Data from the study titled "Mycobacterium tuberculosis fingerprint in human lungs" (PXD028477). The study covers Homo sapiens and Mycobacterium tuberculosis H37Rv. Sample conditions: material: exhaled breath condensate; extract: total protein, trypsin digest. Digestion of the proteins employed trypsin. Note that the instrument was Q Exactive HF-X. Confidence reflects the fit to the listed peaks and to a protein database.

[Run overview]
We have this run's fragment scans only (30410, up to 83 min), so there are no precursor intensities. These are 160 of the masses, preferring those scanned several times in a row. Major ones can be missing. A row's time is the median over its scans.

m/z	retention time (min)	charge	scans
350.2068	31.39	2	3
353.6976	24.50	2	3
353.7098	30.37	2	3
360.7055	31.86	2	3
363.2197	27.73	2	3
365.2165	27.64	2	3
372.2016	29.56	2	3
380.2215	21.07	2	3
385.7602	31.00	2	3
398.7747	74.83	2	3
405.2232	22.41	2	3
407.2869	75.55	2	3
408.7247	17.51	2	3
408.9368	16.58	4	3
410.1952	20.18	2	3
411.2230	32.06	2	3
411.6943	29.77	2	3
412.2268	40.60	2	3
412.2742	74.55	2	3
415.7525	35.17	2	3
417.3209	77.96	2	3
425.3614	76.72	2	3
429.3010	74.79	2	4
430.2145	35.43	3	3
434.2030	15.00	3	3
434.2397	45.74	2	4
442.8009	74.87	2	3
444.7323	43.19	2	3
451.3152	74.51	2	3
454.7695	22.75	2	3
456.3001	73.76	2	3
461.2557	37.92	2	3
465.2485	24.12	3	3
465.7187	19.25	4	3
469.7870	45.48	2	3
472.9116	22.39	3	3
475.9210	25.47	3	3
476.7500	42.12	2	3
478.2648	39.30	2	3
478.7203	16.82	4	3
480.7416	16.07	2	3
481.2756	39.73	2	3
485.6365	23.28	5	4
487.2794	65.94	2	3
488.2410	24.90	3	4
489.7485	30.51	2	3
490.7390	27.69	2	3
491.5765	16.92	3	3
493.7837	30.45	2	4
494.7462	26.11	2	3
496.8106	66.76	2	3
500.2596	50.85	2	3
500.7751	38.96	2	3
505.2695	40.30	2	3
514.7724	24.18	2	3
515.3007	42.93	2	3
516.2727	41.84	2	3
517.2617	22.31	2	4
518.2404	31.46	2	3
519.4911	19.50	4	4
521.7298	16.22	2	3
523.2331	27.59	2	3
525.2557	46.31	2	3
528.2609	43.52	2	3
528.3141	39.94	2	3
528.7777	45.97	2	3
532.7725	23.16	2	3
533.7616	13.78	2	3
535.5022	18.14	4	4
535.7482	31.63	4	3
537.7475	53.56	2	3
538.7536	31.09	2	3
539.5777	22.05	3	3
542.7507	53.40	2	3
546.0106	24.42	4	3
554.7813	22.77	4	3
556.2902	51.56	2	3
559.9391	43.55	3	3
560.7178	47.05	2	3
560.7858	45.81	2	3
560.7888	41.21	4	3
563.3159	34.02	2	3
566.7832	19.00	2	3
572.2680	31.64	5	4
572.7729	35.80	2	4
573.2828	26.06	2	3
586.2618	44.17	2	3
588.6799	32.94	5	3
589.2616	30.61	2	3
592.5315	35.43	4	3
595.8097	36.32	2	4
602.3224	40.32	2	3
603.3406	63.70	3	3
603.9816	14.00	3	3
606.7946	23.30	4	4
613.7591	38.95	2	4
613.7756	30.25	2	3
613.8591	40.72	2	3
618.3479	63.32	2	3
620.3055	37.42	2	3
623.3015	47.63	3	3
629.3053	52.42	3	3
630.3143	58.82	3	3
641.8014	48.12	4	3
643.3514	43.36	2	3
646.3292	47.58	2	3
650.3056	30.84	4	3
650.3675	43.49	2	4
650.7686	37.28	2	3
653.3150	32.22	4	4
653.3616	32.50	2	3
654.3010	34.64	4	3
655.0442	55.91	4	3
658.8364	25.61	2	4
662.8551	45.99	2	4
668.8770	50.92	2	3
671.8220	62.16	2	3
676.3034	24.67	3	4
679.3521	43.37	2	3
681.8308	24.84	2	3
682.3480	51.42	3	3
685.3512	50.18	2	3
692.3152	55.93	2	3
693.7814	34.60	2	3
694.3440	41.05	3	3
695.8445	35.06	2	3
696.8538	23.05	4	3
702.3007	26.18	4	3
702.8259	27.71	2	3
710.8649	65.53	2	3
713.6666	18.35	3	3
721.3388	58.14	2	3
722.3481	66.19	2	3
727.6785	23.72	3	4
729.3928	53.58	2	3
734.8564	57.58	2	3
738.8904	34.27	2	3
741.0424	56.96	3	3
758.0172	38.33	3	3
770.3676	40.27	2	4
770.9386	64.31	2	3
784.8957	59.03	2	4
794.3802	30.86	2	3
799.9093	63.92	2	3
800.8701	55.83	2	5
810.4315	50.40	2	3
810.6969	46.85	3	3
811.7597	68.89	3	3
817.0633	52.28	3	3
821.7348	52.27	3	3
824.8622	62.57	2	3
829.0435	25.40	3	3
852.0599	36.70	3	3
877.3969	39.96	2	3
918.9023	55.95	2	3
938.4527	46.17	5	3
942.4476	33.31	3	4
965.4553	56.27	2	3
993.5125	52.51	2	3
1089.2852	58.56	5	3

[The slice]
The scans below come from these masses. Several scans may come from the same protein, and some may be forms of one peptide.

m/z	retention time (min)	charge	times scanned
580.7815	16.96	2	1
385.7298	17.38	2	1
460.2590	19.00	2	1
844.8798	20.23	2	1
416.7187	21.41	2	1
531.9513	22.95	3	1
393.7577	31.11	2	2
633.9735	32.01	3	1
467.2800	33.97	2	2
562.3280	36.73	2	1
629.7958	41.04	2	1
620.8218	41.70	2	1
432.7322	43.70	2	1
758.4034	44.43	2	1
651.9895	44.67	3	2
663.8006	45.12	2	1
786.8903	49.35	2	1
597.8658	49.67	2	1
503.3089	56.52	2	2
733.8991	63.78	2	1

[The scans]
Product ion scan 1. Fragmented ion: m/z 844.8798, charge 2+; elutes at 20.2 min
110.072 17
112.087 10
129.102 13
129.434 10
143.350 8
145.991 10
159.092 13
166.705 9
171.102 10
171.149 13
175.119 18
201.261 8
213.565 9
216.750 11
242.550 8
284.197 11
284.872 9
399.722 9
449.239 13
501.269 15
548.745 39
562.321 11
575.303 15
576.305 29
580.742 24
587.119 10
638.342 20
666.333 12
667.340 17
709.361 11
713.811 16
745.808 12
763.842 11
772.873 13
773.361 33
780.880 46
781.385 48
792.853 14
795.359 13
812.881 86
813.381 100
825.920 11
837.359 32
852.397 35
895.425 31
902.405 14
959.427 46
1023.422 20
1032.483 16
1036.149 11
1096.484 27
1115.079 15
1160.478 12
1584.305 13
Identified fragments:
175.119  y1
837.359  y7
1023.422  y9
1160.478  y10
580.742  y10²⁺
745.808  y13²⁺
666.333  b6
852.397  b8
1096.484  b10
548.745  b10²⁺
773.361  y7-CH4SO
902.405  y8-CH4SO
959.427  y9-CH4SO
713.811  y13-CH4SO²⁺
1032.483  b10-CH4SO
171.149  a2
638.342  a6
812.881  precursor-CH4SO²⁺
110.072  H immonium
112.087  R-NH3 immonium
159.092  W immonium
813.381  precursor-CH4SO²⁺ isotope
First choice: VVGSWHGEPM(+15.99)PM(+15.99)SSR
Assignment confidence: almost certain, 99%

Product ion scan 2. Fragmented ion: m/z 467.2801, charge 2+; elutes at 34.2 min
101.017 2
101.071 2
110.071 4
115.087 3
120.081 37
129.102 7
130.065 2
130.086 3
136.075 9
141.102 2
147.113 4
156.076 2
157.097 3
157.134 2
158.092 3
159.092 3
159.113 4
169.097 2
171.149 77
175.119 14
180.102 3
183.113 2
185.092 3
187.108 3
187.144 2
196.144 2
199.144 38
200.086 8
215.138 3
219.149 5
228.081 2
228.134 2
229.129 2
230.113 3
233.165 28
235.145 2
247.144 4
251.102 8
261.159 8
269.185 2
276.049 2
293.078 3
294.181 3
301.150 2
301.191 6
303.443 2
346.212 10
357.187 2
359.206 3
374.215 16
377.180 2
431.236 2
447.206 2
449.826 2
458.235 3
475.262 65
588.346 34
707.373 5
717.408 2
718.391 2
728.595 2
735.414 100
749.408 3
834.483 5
Identified fragments:
175.119  y1
374.215  y4
475.262  y5
588.346  y6
735.414  y7
834.483  y8
199.144  b2
346.212  b3
158.092  y1-NH3
229.129  y2-NH3
357.187  y4-NH3
458.235  y5-NH3
717.408  y7-H2O
718.391  y7-NH3
359.206  y7-H2O²⁺
171.149  a2
187.144  internal-IT-CO
215.138  internal-IT
219.149  internal-VF-CO
230.113  internal-TGA
233.165  internal-FI-CO
247.144  internal-VF
261.159  internal-FI
301.150  internal-TGAA
120.081  F immonium
First choice: VVFITGAAR
Assignment confidence: almost certain, 99%

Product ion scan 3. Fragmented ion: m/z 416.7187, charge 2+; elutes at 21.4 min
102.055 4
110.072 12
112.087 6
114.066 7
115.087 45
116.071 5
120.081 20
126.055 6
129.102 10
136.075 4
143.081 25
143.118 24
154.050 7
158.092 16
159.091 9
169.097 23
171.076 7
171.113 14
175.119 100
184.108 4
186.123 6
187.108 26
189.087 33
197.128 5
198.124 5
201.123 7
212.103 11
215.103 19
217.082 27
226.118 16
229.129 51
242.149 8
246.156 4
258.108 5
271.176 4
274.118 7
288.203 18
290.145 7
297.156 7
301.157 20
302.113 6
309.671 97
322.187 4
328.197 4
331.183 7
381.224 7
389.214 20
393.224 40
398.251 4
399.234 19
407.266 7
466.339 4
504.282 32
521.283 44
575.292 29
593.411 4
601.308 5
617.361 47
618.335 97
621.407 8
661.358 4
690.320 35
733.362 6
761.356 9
Identified fragments:
175.119  y1
322.187  y2
393.224  y3
521.283  y4
618.335  y5
309.671  y5²⁺
733.362  y6
215.103  b2
158.092  y1-NH3
601.308  y5-NH3
301.157  y5-NH3²⁺
187.108  a2
198.124  internal-PQ-CO
226.118  internal-PQ
297.156  internal-PQA
112.087  R-NH3 immonium
120.081  F immonium
First choice: VDPQAFR
Assignment confidence: almost certain, 99%
Probable second peptide in the scan: AADWVDR [z=2] - b2 143.081, b3 258.108, y2 290.145, y3 389.214, y4 575.292, y5 690.320, y6 761.356

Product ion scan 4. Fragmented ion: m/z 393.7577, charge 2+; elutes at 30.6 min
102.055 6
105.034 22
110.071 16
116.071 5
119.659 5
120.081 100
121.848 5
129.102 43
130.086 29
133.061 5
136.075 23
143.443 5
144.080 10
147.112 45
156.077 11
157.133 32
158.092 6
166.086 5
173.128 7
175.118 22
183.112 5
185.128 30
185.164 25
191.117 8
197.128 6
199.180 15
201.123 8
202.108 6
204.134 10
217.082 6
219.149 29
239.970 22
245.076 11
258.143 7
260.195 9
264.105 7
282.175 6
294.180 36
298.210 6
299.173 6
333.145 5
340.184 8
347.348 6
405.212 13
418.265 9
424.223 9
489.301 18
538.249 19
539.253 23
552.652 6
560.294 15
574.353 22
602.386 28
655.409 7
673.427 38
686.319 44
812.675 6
Identified fragments:
147.112  y1
260.195  y2
418.265  y4
489.301  y5
602.386  y6
673.427  y7
185.128  b2
298.210  b3
129.102  y1-H2O
130.086  y1-NH3
201.123  y4-NH3²⁺
655.409  y7-H2O
157.133  a2
First choice: IALAGTLK
Assignment confidence: almost certain, 98%

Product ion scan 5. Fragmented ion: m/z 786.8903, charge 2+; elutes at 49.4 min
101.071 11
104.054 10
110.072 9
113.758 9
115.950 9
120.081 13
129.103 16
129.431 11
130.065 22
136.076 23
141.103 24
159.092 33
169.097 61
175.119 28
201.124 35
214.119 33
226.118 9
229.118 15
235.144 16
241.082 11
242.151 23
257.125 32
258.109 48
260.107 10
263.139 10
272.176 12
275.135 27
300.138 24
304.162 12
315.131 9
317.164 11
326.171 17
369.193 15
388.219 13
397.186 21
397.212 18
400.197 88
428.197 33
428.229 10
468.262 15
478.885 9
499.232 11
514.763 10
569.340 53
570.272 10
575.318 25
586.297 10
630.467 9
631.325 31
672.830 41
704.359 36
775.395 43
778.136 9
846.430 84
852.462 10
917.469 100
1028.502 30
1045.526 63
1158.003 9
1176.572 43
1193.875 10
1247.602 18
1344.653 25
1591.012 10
Identified fragments:
175.119  y1
304.162  y2
575.318  y5
704.359  y6
775.395  y7
846.430  y8
917.469  y9
1045.526  y10
1176.572  y11
1247.602  y12
1344.653  y13
672.830  y13²⁺
229.118  b2
326.171  b3
397.212  b4
1028.502  y10-NH3
201.124  a2
141.103  internal-PA-CO
169.097  internal-PA
214.119  internal-AAA
260.107  internal-MQ
300.138  internal-PAM
428.197  internal-PAMQ
499.232  internal-PAMQA
570.272  internal-PAMQAA
101.071  Q immonium
104.054  M immonium
First choice: DLPAMQAAAETAVER
Assignment confidence: almost certain, 99%

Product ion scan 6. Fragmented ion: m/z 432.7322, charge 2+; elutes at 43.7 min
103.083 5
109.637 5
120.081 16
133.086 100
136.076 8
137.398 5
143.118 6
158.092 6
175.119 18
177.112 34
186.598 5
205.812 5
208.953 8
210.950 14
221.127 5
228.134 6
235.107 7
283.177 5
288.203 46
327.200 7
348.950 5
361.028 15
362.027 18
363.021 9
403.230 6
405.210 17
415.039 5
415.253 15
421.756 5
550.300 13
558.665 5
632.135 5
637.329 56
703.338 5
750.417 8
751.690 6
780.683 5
Identified fragments:
175.119  y1
288.203  y2
403.230  y3
550.300  y4
637.329  y5
750.417  y6
228.134  b3
158.092  y1-NH3
405.210  internal-GLSF
120.081  F immonium
First choice: GGLSFDLR
Assignment confidence: almost certain, 99%

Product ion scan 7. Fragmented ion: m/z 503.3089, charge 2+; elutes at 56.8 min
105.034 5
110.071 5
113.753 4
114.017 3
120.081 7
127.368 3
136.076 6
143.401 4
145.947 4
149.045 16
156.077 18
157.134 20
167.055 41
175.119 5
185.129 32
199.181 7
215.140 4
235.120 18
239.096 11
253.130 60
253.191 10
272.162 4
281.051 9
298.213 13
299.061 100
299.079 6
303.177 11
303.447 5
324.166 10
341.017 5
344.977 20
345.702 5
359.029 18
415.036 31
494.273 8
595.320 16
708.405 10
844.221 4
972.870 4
Identified fragments:
156.077  y1
253.130  y2
324.166  y3
494.273  y5
595.320  y6
708.405  y7
185.129  b2
298.213  b3
235.120  y2-H2O
345.702  y7-H2O²⁺
157.134  a2
272.162  internal-LTG
110.071  H immonium
First choice: LALLTGLAPH
Assignment confidence: almost certain, 99%

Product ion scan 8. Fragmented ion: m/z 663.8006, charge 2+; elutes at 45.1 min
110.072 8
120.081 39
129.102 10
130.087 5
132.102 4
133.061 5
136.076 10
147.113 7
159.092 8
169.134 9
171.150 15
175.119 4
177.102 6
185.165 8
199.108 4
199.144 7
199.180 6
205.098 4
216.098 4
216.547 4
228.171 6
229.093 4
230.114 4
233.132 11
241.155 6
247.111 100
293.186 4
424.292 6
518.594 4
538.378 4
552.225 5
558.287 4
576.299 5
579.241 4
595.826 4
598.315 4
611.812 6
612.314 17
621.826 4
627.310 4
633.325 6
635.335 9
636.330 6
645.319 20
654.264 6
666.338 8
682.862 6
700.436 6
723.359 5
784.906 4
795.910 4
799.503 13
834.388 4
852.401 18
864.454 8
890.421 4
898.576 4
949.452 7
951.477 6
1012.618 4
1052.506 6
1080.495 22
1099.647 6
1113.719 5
Identified fragments:
247.111  y2
199.144  b2
666.338  b6
723.359  b7
852.401  b8
949.452  b9
1080.495  b10
834.388  b8-H2O
171.150  a2
228.171  a3
1052.506  a10
110.072  H immonium
159.092  W immonium
First choice: VVGSWHGEPMPM
Assignment confidence: almost certain, 99%

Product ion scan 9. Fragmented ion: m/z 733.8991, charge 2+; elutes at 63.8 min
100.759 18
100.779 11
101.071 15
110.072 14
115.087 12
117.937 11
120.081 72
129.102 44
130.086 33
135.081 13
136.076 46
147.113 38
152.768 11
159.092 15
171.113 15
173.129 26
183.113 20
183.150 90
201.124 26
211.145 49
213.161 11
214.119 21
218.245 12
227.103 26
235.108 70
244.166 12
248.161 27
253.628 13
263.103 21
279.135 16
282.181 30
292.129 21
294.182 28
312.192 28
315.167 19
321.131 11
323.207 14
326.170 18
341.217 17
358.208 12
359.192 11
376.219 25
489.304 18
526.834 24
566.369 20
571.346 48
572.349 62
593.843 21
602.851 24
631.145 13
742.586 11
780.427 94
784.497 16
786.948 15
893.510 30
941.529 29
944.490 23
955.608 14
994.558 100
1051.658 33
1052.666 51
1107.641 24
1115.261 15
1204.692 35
Identified fragments:
147.113  y1
248.161  y2
376.219  y3
489.304  y4
780.427  y6
893.510  y7
994.558  y8
1107.641  y9
1204.692  y10
602.851  y10²⁺
263.103  b2
129.102  y1-H2O
130.086  y1-NH3
358.208  y3-H2O
359.192  y3-NH3
593.843  y10-H2O²⁺
235.108  a2
294.182  internal-PLT-H2O
312.192  internal-PLT
101.071  Q immonium
120.081  F immonium
136.076  Y immonium
First choice: DFPLTLYQIQTK
Assignment confidence: almost certain, 99%

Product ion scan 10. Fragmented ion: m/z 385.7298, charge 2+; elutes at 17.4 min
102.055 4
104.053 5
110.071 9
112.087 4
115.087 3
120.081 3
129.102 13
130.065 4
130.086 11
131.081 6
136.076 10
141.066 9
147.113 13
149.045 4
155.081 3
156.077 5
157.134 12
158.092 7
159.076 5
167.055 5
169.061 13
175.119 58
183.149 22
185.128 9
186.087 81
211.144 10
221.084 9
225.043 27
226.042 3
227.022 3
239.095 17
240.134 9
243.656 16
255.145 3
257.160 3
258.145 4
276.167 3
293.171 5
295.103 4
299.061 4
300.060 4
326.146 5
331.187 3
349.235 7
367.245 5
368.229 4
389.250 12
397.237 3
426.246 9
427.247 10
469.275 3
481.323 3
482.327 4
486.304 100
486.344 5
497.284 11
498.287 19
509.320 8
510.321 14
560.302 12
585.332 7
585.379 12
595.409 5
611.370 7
Identified fragments:
175.119  y1
276.167  y2
389.250  y3
486.304  y4
243.656  y4²⁺
585.379  y5
186.087  b2
469.275  y4-NH3
169.061  b2-NH3
158.092  a2
257.160  a3
183.149  internal-PI-CO
211.144  internal-PI
112.087  R-NH3 immonium
First choice: ANVPITR
Assignment confidence: almost certain, 99%

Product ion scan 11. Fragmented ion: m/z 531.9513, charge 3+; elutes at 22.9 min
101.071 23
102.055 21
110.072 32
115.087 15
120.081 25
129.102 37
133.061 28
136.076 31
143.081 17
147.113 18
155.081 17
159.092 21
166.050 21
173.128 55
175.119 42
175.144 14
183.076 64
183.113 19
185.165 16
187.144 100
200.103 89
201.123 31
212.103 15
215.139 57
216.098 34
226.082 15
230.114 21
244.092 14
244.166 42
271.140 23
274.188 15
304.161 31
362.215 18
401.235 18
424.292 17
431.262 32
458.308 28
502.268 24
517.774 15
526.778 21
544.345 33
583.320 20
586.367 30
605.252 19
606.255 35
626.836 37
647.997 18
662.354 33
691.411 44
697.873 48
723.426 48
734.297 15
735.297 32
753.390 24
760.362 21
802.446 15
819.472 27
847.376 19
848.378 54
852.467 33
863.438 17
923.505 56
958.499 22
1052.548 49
Identified fragments:
175.119  y1
274.188  y2
458.308  y4
586.367  y5
723.426  y6
362.215  y6²⁺
852.467  y7
923.505  y8
1052.548  y9
526.778  y9²⁺
583.320  y10²⁺
626.836  y11²⁺
662.354  y12²⁺
697.873  y13²⁺
200.103  b2
271.140  b3
517.774  y9-H2O²⁺
753.390  y14-NH3²⁺
183.076  b2-NH3
212.103  internal-AAS-H2O
230.114  internal-AAS
101.071  Q immonium
102.055  E immonium
110.072  H immonium
First choice: AQAASLEAEHQAIVR
Assignment confidence: almost certain, 99%

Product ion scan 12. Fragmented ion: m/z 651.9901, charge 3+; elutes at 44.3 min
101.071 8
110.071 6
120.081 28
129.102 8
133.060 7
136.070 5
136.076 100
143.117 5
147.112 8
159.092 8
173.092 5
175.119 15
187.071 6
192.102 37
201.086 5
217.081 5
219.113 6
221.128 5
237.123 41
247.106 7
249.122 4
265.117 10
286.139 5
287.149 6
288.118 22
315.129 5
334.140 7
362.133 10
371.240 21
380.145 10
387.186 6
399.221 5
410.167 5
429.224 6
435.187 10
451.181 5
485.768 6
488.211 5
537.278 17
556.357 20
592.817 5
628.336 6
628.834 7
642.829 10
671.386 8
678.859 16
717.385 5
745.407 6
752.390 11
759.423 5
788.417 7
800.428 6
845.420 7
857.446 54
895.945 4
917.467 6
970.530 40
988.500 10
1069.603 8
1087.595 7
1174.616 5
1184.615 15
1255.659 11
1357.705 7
Identified fragments:
175.119  y1
371.240  y3
556.357  y5
671.386  y6
800.428  y7
857.446  y8
429.224  y8²⁺
970.530  y9
485.768  y9²⁺
1069.603  y10
1184.615  y11
592.817  y11²⁺
1255.659  y12
628.336  y12²⁺
678.859  y13²⁺
752.390  y14²⁺
845.420  y16²⁺
895.945  y17²⁺
265.117  b2
380.145  b3
451.181  b4
247.106  b2-H2O
362.133  b3-H2O
237.123  a2
173.092  internal-TA
187.071  internal-DA
217.081  internal-TD
219.113  internal-AF
221.128  internal-FT-CO
249.122  internal-FT
286.139  internal-ADV
288.118  internal-TDA
334.140  internal-DAF
387.186  internal-TADV
399.221  internal-ADVL
435.187  internal-TDAF
120.081  F immonium
136.076  Y immonium
628.834  y12²⁺ isotope
First choice: YTDAFTADVLGEDGKPVR
Assignment confidence: almost certain, 99%

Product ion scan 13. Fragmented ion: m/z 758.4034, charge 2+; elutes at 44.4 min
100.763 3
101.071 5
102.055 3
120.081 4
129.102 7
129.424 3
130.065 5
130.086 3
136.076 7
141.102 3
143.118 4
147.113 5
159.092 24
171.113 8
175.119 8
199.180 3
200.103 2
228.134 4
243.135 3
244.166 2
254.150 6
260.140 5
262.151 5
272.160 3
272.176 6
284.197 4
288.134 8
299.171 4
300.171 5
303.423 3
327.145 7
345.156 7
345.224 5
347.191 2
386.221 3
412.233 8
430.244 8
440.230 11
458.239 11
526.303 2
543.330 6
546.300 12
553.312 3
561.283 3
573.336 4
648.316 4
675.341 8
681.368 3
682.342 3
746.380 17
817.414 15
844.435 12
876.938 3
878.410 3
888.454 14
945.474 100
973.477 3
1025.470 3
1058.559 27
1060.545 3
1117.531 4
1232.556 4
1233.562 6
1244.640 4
Identified fragments:
175.119  y1
262.151  y2
546.300  y5
675.341  y6
746.380  y7
817.414  y8
888.454  y9
945.474  y10
1058.559  y11
1244.640  y12
171.113  b2
272.160  b3
458.239  b4
254.150  b3-H2O
440.230  b4-H2O
553.312  b5-H2O
681.368  b7-H2O
143.118  a2
244.166  a3
430.244  a4
200.103  internal-GAA
228.134  internal-QV
260.140  internal-TW-CO
272.176  internal-WI-CO
288.134  internal-TW
300.171  internal-WI
327.145  internal-GTW-H2O
345.156  internal-GTW
101.071  Q immonium
102.055  E immonium
159.092  W immonium
First choice: IGTWIGAAAEGQVSR
Assignment confidence: almost certain, 99%

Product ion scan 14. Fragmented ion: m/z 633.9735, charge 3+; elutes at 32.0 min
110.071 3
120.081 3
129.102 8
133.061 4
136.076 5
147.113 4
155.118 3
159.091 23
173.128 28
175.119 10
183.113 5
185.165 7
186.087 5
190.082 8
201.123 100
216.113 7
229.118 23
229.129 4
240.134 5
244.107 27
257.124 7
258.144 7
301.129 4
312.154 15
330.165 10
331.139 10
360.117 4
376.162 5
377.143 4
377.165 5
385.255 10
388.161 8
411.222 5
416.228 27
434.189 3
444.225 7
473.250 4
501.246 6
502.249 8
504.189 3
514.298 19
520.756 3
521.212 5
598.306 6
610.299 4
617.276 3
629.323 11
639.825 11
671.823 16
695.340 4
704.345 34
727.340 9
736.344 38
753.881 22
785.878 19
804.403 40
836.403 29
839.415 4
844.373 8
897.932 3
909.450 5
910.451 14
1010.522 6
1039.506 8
Identified fragments:
175.119  y1
385.255  y3
514.298  y4
629.323  y5
1039.506  y9
598.306  y10²⁺
671.823  y11²⁺
736.344  y12²⁺
785.878  y13²⁺
836.403  y14²⁺
229.118  b2
330.165  b3
639.825  y11-CH4SO²⁺
704.345  y12-CH4SO²⁺
753.881  y13-CH4SO²⁺
804.403  y14-CH4SO²⁺
312.154  b3-H2O
411.222  b4-H2O
201.123  a2
First choice: DITVEM(+15.99)RPPTDDEPIR
Assignment confidence: almost certain, 99%

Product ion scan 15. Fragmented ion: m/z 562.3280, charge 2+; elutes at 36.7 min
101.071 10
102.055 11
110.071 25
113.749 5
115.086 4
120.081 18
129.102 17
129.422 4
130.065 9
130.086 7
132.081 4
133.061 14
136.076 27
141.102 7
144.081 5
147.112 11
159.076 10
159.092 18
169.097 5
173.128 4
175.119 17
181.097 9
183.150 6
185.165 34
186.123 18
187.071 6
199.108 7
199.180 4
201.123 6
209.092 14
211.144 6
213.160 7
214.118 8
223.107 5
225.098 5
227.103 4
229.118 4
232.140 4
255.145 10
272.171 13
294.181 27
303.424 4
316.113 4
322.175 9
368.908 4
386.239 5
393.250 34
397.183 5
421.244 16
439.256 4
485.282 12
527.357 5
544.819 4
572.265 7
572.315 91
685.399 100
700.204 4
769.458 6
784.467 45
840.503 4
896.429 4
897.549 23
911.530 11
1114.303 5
Identified fragments:
175.119  y1
272.171  y2
485.282  y4
572.315  y5
685.399  y6
784.467  y7
897.549  y8
227.103  b2
439.256  b4
255.145  y2-NH3
209.092  b2-H2O
322.175  b3-H2O
421.244  b4-H2O
102.055  a1
199.108  a2
173.128  internal-IS-CO
183.150  internal-PI-CO
185.165  internal-IV-CO
186.123  internal-NV-CO
201.123  internal-IS
211.144  internal-PI
213.160  internal-IV
214.118  internal-NV
First choice: EPIVISNVPR
Assignment confidence: almost certain, 99%

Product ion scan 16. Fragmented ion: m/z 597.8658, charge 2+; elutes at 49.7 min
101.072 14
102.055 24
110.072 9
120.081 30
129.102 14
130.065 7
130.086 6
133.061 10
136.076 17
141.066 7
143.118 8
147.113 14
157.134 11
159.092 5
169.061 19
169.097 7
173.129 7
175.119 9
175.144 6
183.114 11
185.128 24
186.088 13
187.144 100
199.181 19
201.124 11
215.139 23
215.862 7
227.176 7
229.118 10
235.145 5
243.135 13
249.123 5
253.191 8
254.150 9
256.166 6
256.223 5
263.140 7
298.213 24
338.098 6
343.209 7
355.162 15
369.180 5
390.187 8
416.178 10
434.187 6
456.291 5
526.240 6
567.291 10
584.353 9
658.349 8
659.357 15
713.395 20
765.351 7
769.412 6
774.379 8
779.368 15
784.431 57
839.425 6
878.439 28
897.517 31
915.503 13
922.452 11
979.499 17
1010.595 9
Identified fragments:
175.119  y1
343.209  y3
456.291  y4
584.353  y5
713.395  y6
784.431  y7
897.517  y8
1010.595  y9
185.128  b2
298.213  b3
157.134  a2
101.072  Q immonium
102.055  E immonium
First choice: LALLAEQLPAR
Assignment confidence: almost certain, 99%

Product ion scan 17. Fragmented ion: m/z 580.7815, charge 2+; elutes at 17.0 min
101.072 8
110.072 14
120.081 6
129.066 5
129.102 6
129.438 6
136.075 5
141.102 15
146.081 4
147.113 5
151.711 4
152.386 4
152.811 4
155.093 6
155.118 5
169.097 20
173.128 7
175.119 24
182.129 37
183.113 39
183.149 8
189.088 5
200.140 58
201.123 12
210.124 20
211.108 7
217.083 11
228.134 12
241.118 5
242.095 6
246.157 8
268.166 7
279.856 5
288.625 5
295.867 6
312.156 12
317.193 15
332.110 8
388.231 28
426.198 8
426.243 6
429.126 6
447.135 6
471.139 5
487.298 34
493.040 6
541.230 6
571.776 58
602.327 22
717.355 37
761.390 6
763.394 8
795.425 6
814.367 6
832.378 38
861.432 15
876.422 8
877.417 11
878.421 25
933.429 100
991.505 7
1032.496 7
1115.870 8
Identified fragments:
175.119  y1
246.157  y2
317.193  y3
388.231  y4
487.298  y5
602.327  y6
717.355  y7
832.378  y8
933.429  y9
1032.496  y10
228.134  b2
814.367  y8-H2O
210.124  b2-H2O
211.108  b2-NH3
312.156  b3-NH3
426.198  b4-H2O
541.230  b5-H2O
101.072  a1
200.140  a2
571.776  precursor-H2O²⁺
173.128  internal-VT-CO
183.113  internal-VT-H2O
189.088  internal-TD-CO
201.123  internal-VT
217.083  internal-TD
332.110  internal-TDD
447.135  internal-TDDD
First choice: QVTDDDVAAAR
Assignment confidence: almost certain, 99%

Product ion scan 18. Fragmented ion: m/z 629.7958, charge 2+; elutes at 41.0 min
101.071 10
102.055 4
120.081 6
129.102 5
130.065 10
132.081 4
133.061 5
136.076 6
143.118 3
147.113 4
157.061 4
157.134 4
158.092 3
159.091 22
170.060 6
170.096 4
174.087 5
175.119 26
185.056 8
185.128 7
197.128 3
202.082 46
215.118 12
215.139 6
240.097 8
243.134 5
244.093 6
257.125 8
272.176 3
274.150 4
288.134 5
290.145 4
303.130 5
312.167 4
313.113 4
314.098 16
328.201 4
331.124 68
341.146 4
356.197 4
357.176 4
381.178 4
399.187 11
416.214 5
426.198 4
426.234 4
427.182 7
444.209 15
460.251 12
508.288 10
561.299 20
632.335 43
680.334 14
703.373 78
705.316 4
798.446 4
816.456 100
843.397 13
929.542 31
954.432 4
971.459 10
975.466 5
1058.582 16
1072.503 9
Identified fragments:
175.119  y1
508.288  y4
680.334  y6
843.397  y7
971.459  y8
1072.503  y9
288.134  b2
158.092  y1-NH3
954.432  y8-NH3
101.071  Q immonium
120.081  F immonium
136.076  Y immonium
159.091  W immonium
First choice: WTQYGDSVFR
Assignment confidence: almost certain, 99%
Probable second peptide in the scan: SNEILAATGIDR [z=2] - b2 202.082, y2 290.145, b3 331.124, b4 444.209, y4 460.251, y5 561.299, y6 632.335, y7 703.373, y8 816.456, y9 929.542, y10 1058.582

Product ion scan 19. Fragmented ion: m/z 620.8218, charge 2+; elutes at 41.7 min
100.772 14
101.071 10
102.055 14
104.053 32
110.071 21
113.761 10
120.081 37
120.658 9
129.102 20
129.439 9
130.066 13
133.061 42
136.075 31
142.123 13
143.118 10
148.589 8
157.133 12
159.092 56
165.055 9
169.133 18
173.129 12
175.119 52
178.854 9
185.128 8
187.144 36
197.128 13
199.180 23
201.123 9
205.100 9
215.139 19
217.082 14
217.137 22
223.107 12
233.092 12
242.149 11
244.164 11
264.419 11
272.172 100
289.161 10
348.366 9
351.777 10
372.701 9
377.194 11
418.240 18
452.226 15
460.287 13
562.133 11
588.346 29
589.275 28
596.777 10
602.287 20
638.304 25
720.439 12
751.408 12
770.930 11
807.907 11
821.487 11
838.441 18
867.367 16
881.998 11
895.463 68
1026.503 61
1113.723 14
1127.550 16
Identified fragments:
175.119  y1
418.240  y4
588.346  y6
751.408  y7
838.441  y8
895.463  y9
1026.503  y10
1127.550  y11
215.139  b2
197.128  b2-H2O
187.144  a2
104.053  M immonium
136.075  Y immonium
First choice: LTMGSYGIGVSR
Assignment confidence: almost certain, 99%

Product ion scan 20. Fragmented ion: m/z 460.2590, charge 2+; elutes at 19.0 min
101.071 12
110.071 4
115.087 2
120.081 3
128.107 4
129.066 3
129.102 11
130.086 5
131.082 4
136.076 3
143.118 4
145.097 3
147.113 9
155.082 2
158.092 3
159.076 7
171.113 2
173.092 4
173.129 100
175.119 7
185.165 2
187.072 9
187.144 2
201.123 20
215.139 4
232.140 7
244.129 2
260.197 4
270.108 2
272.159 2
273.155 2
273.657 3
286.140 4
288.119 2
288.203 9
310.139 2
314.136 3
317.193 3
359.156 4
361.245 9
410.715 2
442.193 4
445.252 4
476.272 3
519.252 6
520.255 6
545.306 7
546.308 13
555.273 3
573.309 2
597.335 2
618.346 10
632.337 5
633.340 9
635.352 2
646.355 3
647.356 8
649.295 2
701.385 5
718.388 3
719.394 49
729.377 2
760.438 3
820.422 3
Identified fragments:
147.113  y1
260.197  y2
361.245  y3
476.272  y4
618.346  y6
719.394  y7
201.123  b2
129.102  y1-H2O
130.086  y1-NH3
701.385  y7-H2O
173.129  a2
145.097  internal-TA-CO
155.082  internal-TA-H2O
159.076  internal-AD-CO
173.092  internal-TA
187.072  internal-AD
187.144  internal-TL-CO
215.139  internal-TL
244.129  internal-TAA
270.108  internal-ADT-H2O
272.159  internal-VTA
288.119  internal-ADT
359.156  internal-TAAD
First choice: TVTAADTLK
Assignment confidence: almost certain, 99%

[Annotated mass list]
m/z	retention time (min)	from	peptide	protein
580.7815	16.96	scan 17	QVTDDDVAAAR	Rv2159c
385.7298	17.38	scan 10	ANVPITR	iniC
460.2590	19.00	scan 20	TVTAADTLK	proS
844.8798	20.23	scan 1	VVGSWHGEPM(+15.99)PM(+15.99)SSR	Rv2159c
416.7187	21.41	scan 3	VDPQAFR	Probable oxidoreductase (O33263)
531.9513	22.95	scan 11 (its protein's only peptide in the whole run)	AQAASLEAEHQAIVR	esxN (rests on one peptide)
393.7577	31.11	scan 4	IALAGTLK	iniC (or a close relative)
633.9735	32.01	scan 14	DITVEM(+15.99)RPPTDDEPIR	Conserved protein (O69714)
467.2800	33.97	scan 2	VVFITGAAR	Probable oxidoreductase (O33263)
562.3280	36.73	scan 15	EPIVISNVPR	icd-1
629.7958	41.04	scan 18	WTQYGDSVFR	proS
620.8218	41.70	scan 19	LTMGSYGIGVSR	proS
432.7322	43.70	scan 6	GGLSFDLR	iniC
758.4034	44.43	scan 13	IGTWIGAAAEGQVSR	Rv2159c
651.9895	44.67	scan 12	YTDAFTADVLGEDGKPVR	proS
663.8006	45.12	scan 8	VVGSWHGEPMPM	Rv2159c
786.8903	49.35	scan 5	DLPAMQAAAETAVER	Probable oxidoreductase (O33263)
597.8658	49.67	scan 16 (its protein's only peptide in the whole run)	LALLAEQLPAR	echA11 (rests on one peptide)
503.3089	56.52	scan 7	LALLTGLAPH	Rv2159c
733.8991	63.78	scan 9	DFPLTLYQIQTK	proS

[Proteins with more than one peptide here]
- Scans 1, 7, 8, 13 and 17: 5 peptides of Alkyl hydroperoxide reductase Rv2159c (Rv2159c, O06218). These scans cover residues 248-262, 281-301 and 325-339 of its 344 residues.
- Scans 2, 3 and 5: 3 peptides of Probable oxidoreductase (Rv2129c, O33263). These scans cover residues 8-16, 65-79 and 101-107 of its 293 residues.
- Scans 4, 6 and 10: 3 peptides of Isoniazid-induced protein IniC (iniC, P9WJ95). These scans cover residues 47-54, 102-108 and 110-117 of its 493 residues. 1 of the peptides could also come from a close relative.
- Scans 9, 12, 18, 19 and 20: 5 peptides of Proline--tRNA ligase (proS, P9WFT9). These scans cover residues 88-97, 129-140, 280-288 and 433-462 of its 582 residues.